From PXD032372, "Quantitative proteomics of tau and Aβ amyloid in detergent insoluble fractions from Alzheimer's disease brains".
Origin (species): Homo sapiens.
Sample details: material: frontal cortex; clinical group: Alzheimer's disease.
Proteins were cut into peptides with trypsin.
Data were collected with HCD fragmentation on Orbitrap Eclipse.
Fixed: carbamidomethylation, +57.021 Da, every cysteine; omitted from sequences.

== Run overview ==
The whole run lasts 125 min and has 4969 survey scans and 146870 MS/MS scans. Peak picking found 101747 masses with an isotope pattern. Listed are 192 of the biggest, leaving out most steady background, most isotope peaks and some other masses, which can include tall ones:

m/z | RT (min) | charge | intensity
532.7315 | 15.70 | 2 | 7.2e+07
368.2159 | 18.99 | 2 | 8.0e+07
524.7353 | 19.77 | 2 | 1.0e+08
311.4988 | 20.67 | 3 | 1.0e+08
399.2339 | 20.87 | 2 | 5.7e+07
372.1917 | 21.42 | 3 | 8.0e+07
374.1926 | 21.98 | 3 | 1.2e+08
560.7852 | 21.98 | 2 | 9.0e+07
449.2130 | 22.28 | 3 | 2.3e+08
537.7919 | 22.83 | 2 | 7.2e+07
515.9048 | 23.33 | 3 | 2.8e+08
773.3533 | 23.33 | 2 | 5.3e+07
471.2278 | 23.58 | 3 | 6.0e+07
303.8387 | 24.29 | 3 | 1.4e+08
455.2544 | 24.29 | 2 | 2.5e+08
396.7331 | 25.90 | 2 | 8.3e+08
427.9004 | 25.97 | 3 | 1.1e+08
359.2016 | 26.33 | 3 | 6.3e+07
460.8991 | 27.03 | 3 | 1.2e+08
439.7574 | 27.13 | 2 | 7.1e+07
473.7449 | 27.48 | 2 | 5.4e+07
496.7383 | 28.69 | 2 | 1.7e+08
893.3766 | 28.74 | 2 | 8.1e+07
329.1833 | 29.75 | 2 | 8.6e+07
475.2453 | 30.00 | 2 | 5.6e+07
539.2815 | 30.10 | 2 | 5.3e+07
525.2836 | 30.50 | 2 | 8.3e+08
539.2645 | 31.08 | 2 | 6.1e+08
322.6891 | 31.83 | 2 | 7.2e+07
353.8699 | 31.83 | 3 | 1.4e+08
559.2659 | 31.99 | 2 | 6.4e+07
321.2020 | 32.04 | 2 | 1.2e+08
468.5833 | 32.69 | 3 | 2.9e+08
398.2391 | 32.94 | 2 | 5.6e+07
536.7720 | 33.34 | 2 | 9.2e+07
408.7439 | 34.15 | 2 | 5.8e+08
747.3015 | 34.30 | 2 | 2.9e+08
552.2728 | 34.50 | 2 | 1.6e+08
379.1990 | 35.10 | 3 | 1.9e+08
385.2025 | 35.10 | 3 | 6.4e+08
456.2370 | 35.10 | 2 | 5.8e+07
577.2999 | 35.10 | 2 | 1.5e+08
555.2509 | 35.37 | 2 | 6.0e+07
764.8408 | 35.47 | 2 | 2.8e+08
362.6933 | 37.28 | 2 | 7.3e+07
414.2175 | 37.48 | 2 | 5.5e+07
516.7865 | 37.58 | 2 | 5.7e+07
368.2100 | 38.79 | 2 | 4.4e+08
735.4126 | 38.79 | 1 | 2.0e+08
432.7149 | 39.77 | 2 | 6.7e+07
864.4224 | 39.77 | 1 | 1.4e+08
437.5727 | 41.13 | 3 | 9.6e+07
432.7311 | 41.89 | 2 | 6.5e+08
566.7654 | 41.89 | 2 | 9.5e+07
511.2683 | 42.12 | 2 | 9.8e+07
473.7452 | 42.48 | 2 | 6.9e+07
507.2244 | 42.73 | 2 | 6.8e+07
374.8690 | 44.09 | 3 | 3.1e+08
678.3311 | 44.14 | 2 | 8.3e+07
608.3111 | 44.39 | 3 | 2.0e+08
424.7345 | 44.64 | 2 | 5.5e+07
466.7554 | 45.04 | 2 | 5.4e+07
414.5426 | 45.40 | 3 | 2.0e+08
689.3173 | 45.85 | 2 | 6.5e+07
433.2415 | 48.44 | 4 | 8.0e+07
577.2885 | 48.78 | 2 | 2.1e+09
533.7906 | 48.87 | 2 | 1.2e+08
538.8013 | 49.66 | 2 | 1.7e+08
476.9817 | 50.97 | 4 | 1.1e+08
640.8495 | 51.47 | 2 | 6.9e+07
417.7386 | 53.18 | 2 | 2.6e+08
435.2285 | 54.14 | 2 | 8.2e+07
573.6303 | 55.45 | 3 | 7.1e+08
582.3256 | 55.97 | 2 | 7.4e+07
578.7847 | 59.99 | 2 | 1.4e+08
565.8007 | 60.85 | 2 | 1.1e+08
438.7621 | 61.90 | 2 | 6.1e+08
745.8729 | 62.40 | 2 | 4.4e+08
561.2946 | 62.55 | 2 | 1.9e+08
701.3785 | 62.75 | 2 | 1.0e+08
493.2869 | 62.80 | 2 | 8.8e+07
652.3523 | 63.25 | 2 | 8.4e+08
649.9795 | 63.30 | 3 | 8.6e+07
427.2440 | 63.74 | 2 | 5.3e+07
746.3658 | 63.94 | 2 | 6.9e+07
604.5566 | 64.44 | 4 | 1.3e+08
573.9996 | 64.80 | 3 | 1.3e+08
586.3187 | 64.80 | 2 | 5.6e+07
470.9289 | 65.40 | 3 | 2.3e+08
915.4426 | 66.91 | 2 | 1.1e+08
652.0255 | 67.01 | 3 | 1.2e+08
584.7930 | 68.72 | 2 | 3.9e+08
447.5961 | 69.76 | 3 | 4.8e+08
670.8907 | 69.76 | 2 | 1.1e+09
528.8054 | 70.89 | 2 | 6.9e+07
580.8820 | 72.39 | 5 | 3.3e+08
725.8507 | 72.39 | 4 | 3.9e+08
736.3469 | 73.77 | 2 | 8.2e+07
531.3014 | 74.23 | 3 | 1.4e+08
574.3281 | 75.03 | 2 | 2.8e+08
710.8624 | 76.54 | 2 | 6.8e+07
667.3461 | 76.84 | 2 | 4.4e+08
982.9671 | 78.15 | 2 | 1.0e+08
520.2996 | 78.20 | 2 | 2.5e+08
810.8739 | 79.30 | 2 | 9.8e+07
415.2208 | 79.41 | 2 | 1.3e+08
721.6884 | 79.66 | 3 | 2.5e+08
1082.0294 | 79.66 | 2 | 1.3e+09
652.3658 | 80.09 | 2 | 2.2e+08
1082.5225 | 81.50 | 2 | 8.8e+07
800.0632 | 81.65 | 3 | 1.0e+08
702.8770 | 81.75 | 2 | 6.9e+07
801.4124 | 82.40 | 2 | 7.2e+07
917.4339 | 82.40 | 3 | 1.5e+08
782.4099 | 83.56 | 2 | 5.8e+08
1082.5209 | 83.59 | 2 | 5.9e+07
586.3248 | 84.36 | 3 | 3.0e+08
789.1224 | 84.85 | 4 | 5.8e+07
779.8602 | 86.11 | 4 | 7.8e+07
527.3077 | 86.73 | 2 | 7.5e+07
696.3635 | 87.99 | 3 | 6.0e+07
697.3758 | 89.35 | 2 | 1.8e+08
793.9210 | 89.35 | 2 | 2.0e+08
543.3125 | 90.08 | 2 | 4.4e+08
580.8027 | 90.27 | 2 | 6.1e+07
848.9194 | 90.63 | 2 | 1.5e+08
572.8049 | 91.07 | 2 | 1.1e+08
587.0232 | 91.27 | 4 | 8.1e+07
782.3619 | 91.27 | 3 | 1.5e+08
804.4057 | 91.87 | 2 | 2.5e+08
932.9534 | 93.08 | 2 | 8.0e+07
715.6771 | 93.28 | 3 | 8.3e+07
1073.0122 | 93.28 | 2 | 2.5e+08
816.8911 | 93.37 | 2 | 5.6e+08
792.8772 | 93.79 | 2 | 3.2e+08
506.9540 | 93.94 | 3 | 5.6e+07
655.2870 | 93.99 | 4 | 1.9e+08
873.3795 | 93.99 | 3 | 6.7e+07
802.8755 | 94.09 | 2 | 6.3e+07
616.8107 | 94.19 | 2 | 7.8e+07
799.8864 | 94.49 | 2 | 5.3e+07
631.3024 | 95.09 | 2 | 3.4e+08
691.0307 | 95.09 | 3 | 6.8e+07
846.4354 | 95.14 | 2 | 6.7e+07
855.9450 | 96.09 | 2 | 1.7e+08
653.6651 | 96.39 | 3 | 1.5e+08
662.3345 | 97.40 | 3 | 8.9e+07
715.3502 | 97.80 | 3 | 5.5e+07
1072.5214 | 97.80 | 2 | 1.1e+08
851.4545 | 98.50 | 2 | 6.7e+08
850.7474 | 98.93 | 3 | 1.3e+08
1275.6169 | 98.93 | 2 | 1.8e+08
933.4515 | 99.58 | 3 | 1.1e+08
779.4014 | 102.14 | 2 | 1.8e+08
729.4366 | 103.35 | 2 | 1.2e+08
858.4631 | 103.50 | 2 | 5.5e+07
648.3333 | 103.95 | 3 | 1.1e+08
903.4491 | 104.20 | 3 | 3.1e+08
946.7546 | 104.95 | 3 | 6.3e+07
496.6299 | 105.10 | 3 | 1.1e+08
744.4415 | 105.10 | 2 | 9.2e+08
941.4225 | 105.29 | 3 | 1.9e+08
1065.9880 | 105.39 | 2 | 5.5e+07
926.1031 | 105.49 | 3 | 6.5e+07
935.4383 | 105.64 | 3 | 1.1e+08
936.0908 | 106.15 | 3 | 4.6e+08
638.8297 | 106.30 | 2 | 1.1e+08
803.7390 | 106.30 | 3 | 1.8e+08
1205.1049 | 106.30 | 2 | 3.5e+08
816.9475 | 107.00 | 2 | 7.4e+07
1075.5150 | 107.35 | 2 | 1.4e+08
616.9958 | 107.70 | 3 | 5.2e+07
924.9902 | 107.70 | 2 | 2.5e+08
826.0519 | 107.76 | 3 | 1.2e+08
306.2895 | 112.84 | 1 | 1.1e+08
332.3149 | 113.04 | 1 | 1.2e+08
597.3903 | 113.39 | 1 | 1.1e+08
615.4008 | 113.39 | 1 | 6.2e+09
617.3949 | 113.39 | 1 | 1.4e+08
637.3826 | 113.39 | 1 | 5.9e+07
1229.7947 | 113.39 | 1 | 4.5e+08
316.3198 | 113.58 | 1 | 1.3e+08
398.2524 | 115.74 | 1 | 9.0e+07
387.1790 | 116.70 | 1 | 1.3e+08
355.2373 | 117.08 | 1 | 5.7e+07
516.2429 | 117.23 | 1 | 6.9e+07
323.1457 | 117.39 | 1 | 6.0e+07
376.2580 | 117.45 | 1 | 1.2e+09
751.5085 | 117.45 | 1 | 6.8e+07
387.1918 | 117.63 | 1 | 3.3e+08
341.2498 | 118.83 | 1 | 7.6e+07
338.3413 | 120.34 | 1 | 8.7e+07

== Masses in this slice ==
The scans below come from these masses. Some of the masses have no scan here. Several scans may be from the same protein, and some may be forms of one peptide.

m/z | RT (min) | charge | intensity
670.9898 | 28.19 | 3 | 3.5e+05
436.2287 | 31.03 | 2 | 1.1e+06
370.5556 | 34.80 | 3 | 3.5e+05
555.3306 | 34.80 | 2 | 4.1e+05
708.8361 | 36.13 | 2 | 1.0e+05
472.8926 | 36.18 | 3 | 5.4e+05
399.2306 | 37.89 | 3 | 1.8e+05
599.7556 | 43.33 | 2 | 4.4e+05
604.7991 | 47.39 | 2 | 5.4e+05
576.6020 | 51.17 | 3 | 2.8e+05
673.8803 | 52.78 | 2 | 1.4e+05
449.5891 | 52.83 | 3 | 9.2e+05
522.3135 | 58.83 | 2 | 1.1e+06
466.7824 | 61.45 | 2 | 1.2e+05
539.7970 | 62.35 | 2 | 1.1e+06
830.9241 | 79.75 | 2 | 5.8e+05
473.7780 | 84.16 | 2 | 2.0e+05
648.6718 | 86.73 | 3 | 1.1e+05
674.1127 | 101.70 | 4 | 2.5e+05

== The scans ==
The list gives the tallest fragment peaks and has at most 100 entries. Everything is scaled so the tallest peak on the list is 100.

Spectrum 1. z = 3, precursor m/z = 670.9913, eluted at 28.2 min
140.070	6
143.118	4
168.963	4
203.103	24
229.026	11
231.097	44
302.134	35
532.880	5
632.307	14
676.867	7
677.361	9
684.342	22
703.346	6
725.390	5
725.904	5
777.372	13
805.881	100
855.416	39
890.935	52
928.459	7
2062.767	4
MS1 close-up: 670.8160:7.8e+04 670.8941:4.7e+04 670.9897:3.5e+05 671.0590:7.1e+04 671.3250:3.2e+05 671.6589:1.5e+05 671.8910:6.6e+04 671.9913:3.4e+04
Fragment ions:
mz,ion
632.307,y8
703.346,y9
928.459,y12
684.342,y16++
777.372,y18++
805.881,y19++
855.416,y20++
890.935,y21++
231.097,b2
302.134,b3
203.103,a2
Suggested sequence: TEAVGGEGPREPGAAGGAAGGSR, probable
Source protein: Protein spire homolog 1 (SPIRE1, Q08AE8)

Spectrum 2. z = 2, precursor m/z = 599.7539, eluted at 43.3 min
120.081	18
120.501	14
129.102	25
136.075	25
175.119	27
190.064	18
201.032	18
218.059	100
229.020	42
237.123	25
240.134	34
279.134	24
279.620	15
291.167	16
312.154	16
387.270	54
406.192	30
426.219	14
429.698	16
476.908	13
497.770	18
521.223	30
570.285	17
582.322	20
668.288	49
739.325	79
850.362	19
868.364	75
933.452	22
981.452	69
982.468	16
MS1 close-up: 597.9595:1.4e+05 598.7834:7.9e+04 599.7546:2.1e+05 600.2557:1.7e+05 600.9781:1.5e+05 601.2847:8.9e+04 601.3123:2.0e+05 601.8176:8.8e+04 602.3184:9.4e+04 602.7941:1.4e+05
Fragment ions:
mz,ion
291.167,y3
406.192,y4
521.223,y5
668.288,y6
739.325,y7
868.364,y8
981.452,y9
218.059,b2
129.102,y1-H2O
850.362,y8-H2O
190.064,a2
120.081,immonium F
Suggested sequence: GCIEAFDDSGK, confident
Source protein: RAS guanyl-releasing protein 2 (RASGRP2, Q7LDG7)

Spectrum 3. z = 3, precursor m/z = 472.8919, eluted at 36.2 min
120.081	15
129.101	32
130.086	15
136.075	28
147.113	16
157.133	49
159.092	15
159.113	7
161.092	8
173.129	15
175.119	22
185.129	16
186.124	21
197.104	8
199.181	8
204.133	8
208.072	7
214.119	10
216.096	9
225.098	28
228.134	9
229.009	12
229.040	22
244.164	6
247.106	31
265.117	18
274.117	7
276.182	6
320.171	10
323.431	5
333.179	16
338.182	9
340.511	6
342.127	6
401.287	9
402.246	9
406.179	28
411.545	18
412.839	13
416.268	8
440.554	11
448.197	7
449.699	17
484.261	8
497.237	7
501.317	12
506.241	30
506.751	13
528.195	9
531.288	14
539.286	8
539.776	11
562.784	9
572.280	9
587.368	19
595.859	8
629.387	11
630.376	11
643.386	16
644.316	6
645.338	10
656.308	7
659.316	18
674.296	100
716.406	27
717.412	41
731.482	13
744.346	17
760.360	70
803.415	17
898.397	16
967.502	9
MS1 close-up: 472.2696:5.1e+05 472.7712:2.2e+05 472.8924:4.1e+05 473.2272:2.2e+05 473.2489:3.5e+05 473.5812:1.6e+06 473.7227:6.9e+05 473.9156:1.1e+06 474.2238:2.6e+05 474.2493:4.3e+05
Fragment ions:
mz,ion
147.113,y1
333.179,y3
448.197,y4
674.296,y6
406.179,y7++
898.397,y8
449.699,y8++
506.241,y9++
562.784,y10++
644.316,y11++
129.101,y1-H2O
130.086,y1-NH3
216.096,y4-NH3++
497.237,y9-H2O++
265.117,a2
320.171,LSH-H2O internal
338.182,LSH internal
342.127,PED internal
528.195,PEDGE internal
136.075,immonium Y
Suggested sequence: EYILSHPEDGEK, confident
Source protein: Dedicator of cytokinesis protein 4 (DOCK4, Q8N1I0)
Probable second peptide in the scan: AGVSQVLNR (2+, m/z 472.27): y1 175.119, b3 228.134, y3 402.246, y4 501.317, y6 716.406

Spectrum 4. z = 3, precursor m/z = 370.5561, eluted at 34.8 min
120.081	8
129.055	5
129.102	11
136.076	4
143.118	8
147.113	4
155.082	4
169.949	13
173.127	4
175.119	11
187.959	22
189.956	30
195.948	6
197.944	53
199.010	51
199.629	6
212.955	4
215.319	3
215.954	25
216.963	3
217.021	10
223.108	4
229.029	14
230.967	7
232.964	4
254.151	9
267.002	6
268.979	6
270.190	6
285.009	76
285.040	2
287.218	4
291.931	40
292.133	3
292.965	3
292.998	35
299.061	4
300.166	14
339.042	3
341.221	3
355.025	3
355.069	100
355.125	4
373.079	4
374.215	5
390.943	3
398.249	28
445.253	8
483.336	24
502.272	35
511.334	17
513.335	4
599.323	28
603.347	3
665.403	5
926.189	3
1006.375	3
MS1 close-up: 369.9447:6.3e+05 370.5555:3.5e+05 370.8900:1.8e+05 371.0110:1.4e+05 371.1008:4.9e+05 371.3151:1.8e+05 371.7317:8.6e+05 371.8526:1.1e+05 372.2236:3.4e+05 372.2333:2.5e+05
Fragment ions:
mz,ion
175.119,y1
374.215,y3
445.253,y4
502.272,y5
599.323,y6
300.166,y6++
270.190,b2
398.249,b3
199.629,b3++
511.334,b4
665.403,b6
483.336,a4
Suggested sequence: RLQLPGAAQR, confident
Source protein: Kelch repeat and BTB domain-containing protein 11 (KBTBD11, O94819)

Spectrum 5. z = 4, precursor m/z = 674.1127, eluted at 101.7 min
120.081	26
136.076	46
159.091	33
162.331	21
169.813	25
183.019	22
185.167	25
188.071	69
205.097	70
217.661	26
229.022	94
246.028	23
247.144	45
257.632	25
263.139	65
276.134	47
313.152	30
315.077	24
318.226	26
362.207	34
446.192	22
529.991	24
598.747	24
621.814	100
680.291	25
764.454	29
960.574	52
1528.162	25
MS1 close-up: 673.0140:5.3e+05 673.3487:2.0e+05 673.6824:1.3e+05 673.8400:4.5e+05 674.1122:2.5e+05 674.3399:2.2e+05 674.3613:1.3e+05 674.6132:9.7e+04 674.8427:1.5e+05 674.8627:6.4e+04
Fragment ions:
mz,ion
764.454,y6
960.574,y8
621.814,b12++
313.152,SQP internal
136.076,immonium Y
Suggested sequence: LALQHGDGHVVDYLSQPVIDYILK, possible
Source protein: Nicotinamide/nicotinic acid mononucleotide adenylyltransferase 2 (NMNAT2, Q9BZQ4), if the peptide is right

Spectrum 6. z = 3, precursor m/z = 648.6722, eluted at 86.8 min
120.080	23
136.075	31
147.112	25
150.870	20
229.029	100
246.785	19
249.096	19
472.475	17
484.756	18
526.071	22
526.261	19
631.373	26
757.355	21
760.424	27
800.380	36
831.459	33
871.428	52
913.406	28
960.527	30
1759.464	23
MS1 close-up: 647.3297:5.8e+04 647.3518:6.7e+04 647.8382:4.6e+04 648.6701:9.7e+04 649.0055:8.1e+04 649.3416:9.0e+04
Fragment ions:
mz,ion
147.112,y1
631.373,y6
760.424,y7
831.459,y8
800.380,b7
871.428,b8
Suggested sequence: GRDQTLEALEAELQATAK, probable
Source protein: RING finger protein 112 (RNF112, Q9ULX5)

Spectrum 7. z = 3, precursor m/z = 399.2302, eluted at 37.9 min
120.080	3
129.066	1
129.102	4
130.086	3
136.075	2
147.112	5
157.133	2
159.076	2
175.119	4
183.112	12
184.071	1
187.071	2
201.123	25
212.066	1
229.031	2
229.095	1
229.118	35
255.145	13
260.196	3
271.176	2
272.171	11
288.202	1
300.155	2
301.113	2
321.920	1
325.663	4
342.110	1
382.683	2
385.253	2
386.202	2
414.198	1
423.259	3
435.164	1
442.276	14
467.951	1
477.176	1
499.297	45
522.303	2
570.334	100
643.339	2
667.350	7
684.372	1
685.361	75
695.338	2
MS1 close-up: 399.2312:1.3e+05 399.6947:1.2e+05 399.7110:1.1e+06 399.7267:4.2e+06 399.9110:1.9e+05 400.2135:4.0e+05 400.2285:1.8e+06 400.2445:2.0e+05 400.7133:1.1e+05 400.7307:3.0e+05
Fragment ions:
mz,ion
175.119,y1
288.202,y2
643.339,y5
271.176,y2-NH3
Suggested sequence: LRPVSPEEIR, probable
Source protein: Protein spire homolog 1 (SPIRE1, Q08AE8)

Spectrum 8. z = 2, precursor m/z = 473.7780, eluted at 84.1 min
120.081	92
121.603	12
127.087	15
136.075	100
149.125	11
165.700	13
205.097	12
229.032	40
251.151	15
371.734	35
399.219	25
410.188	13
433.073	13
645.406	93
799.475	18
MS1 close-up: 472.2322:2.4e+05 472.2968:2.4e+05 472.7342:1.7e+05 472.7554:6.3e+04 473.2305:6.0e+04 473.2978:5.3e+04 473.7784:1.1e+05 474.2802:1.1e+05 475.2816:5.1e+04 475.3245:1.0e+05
Fragment ions:
mz,ion
645.406,y5
371.734,y6++
799.475,y7
205.097,b2
120.081,immonium F
Suggested sequence: FGPPFLIR, probable
Source protein: Ubiquitin carboxyl-terminal hydrolase 43 (USP43, Q70EL4)

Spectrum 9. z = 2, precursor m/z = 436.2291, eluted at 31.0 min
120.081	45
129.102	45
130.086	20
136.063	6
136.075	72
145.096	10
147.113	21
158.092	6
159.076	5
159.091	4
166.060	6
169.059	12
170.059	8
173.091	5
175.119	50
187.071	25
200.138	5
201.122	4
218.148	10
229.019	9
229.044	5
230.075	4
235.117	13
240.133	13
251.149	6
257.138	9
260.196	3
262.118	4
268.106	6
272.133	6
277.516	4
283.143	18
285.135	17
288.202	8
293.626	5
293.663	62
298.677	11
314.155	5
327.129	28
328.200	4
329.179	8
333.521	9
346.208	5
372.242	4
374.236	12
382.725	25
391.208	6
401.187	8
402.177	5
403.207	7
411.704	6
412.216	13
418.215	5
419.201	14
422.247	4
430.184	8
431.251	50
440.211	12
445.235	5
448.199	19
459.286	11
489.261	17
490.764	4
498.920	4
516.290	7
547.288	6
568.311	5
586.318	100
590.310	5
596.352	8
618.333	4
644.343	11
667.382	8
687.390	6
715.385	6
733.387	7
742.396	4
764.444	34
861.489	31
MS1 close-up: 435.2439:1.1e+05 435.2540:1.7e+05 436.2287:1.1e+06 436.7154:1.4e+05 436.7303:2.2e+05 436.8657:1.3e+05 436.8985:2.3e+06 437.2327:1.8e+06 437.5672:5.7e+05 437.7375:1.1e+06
Fragment ions:
mz,ion
147.113,y1
260.196,y2
374.236,y3
489.261,y4
586.318,y5
293.663,y5++
187.071,b2
129.102,y1-H2O
130.086,y1-NH3
568.311,y5-H2O
667.382,y6-H2O
169.059,b2-H2O
159.076,a2
327.129,PDN internal
440.211,PDNI internal
Suggested sequence: EGVPDNIK, confident
Source protein: Dedicator of cytokinesis protein 4 (DOCK4, Q8N1I0)
Probable second peptide in the scan: YFHPPAHLQAK (3+, m/z 436.90): y2 218.148, y3 346.208, b3 448.199, y5 596.352, y7 764.444, y8 861.489

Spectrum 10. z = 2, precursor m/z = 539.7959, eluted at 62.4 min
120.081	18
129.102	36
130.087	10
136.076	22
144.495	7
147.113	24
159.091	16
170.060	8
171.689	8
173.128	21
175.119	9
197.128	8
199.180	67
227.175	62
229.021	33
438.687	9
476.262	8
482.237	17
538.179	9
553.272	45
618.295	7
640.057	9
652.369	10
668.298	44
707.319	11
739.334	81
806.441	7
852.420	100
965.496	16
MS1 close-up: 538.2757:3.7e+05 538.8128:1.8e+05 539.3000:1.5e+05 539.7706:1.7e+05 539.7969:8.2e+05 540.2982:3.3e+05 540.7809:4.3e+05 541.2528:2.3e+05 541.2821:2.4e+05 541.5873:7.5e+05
Fragment ions:
mz,ion
175.119,y1
482.237,y4
553.272,y5
668.298,y6
739.334,y7
852.420,y8
965.496,y9
227.175,b2
199.180,a2
136.076,immonium Y
Suggested sequence: LLLADAYSGR, confident
Source protein: Kelch repeat and BTB domain-containing protein 11 (KBTBD11, O94819)

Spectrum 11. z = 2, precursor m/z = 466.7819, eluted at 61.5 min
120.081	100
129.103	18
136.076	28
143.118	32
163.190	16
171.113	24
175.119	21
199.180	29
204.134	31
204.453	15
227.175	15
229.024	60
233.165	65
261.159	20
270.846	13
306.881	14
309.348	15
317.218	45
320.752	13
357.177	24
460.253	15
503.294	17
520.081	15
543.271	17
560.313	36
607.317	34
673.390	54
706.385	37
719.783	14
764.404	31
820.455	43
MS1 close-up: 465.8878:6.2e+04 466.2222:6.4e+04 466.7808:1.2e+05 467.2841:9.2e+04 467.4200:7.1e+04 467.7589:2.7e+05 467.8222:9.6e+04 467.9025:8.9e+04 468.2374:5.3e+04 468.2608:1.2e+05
Fragment ions:
mz,ion
175.119,y1
460.253,y4
607.317,y5
706.385,y6
227.175,b2
199.180,a2
120.081,immonium F
Suggested sequence: ILVFTPSR, confident
Source protein: Probable ribonuclease ZC3H12B (ZC3H12B, Q5HYM0) (or a close relative)

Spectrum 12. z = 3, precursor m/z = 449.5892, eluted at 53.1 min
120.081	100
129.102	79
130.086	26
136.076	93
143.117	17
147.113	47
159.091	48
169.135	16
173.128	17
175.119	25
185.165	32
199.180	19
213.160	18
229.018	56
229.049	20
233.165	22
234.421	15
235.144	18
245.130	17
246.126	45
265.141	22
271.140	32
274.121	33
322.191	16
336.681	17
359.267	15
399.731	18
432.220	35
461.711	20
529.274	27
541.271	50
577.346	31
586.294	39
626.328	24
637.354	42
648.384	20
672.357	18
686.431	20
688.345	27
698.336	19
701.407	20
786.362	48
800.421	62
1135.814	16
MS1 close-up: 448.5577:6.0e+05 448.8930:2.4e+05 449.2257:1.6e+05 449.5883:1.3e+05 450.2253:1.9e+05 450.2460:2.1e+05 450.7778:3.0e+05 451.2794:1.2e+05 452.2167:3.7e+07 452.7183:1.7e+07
Fragment ions:
mz,ion
175.119,y1
432.220,y4
529.274,y5
265.141,y5++
586.294,y6
322.191,b3
577.346,b6
648.384,b7
Suggested sequence: AHLLAAALGPAGER, confident
Source protein: Kelch repeat and BTB domain-containing protein 11 (KBTBD11, O94819)

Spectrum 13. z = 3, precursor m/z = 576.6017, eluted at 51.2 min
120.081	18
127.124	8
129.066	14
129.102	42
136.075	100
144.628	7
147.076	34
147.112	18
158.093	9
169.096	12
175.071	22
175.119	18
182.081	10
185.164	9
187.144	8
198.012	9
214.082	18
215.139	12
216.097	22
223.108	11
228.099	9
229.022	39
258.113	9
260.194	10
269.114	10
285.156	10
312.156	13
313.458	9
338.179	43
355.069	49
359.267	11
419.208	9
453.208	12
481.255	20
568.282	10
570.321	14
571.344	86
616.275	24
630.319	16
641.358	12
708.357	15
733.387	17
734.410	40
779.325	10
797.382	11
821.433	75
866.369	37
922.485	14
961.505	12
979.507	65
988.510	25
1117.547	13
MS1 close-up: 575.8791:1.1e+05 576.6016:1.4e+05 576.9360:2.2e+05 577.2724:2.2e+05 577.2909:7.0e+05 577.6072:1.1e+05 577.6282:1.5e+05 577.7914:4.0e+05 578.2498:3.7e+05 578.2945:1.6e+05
Fragment ions:
mz,ion
175.119,y1
338.179,y2
453.208,y3
616.275,y4
779.325,y5
866.369,y6
570.321,b5
733.387,b6
158.093,y1-NH3
136.075,immonium Y
Suggested sequence: KIAEQYESYYDYR, confident
Source protein: Dedicator of cytokinesis protein 4 (DOCK4, Q8N1I0)
Probable second peptide in the scan: SSGTSYPDVLK (2+, m/z 577.29): y1 147.112, b2 175.071, y3 359.267, y5 571.344, y6 734.410, y7 821.433, y8 922.485, y9 979.507

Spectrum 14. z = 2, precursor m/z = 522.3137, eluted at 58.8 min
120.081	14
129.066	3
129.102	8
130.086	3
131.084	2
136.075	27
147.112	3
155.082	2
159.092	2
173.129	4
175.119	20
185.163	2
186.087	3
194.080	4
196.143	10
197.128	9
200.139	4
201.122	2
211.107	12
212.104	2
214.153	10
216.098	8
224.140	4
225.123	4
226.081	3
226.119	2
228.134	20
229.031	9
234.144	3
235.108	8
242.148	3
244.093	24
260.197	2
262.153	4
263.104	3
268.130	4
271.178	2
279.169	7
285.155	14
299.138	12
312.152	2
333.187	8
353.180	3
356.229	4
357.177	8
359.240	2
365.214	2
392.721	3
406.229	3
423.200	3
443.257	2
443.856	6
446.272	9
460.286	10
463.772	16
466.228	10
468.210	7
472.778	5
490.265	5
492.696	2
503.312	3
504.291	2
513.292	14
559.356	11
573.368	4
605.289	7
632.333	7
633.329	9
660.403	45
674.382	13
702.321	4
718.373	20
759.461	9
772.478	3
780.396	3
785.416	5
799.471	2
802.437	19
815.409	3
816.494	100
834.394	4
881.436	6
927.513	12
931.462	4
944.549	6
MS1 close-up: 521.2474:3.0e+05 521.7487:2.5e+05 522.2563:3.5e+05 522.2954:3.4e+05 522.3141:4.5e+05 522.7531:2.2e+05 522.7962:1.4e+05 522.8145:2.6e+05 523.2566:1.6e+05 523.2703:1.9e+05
Fragment ions:
mz,ion
175.119,y1
359.240,y3
460.286,y4
573.368,y5
660.403,y6
816.494,y8
944.549,y9
472.778,y9++
228.134,b2
285.155,b3
271.178,y2-NH3
443.257,y4-NH3
799.471,y8-NH3
463.772,y9-H2O++
211.107,b2-NH3
268.130,b3-NH3
200.139,a2
173.129,SL-CO internal
186.087,QG internal
201.122,SL internal
Suggested sequence: VQGVSLTALR, confident
Source protein: Kelch repeat and BTB domain-containing protein 11 (KBTBD11, O94819)
Probable second peptide in the scan: YYLDSLDR (2+, m/z 522.75): y4 490.265, y5 605.289, y6 718.373, y7 881.436

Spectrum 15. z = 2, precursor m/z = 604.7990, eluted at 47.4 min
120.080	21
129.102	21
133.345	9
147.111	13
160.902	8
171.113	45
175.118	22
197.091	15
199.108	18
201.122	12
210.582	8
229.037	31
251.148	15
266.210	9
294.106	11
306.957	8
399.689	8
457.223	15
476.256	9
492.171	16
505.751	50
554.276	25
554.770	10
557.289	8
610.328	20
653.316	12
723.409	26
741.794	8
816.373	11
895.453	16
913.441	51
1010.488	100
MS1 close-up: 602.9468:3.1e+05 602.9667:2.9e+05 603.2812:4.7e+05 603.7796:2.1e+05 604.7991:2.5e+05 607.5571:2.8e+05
Fragment ions:
mz,ion
175.118,y1
653.316,y5
816.373,y6
913.441,y7
457.223,y7++
1010.488,y8
505.751,y8++
554.276,y9++
199.108,b2
399.689,y6-H2O++
171.113,a2
Suggested sequence: TPPPYSVYER, confident
Source protein: Dedicator of cytokinesis protein 4 (DOCK4, Q8N1I0)

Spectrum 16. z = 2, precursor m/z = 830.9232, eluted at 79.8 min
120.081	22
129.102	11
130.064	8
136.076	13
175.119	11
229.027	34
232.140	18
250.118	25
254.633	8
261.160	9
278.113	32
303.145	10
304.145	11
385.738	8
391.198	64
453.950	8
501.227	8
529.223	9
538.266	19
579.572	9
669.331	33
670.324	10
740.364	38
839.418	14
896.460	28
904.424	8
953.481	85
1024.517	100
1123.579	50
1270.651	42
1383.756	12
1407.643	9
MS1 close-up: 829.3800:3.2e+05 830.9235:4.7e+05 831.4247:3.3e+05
Fragment ions:
mz,ion
175.119,y1
232.140,y2
669.331,y7
740.364,y8
896.460,y10
953.481,y11
1024.517,y12
1123.579,y13
1270.651,y14
278.113,b2
391.198,b3
538.266,b4
250.118,a2
261.160,LF internal
120.081,immonium F
136.076,immonium Y
Suggested sequence: NYLFVAGGVAPAGPDGR, confident
Source protein: Kelch repeat and BTB domain-containing protein 11 (KBTBD11, O94819)

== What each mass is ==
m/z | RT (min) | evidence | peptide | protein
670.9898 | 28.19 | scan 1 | TEAVGGEGPREPGAAGGAAGGSR | SPIRE1
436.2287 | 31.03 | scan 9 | EGVPDNIK | DOCK4
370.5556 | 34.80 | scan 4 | RLQLPGAAQR | KBTBD11
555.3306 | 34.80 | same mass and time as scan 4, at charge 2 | RLQLPGAAQR | KBTBD11
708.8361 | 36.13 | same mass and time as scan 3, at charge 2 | EYILSHPEDGEK | DOCK4
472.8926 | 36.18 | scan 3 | EYILSHPEDGEK | DOCK4
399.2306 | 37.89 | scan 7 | LRPVSPEEIR | SPIRE1
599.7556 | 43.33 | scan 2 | GCIEAFDDSGK | RASGRP2
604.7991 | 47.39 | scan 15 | TPPPYSVYER | DOCK4
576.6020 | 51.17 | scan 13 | KIAEQYESYYDYR | DOCK4
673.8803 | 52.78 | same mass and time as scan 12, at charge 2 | AHLLAAALGPAGER | KBTBD11
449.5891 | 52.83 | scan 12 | AHLLAAALGPAGER | KBTBD11
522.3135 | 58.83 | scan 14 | VQGVSLTALR | KBTBD11
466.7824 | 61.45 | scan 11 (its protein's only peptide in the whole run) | ILVFTPSR | ZC3H12B (or a close relative) (rests on one peptide)
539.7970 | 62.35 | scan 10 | LLLADAYSGR | KBTBD11
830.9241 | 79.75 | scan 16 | NYLFVAGGVAPAGPDGR | KBTBD11
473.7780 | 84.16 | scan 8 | FGPPFLIR | USP43
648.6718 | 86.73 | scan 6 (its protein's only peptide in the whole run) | GRDQTLEALEAELQATAK | RNF112 (rests on one peptide)
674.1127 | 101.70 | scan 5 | LALQHGDGHVVDYLSQPVIDYILK (uncertain) | NMNAT2, if the peptide is right

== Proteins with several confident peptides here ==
- Scans 1 and 7: 2 peptides of Protein spire homolog 1 (SPIRE1, Q08AE8). These scans cover residues 15-37 and 383-392 of its 756 residues.
- Scans 3, 9, 13 and 15: 4 peptides of Dedicator of cytokinesis protein 4 (DOCK4, Q8N1I0). These scans cover residues 1278-1290, 1398-1405, 1528-1539 and 1899-1908 of its 1966 residues.
- Scans 4, 10, 12, 14 and 16: 5 peptides of Kelch repeat and BTB domain-containing protein 11 (KBTBD11, O94819). These scans cover residues 176-195, 213-222, 294-307 and 359-375 of its 623 residues.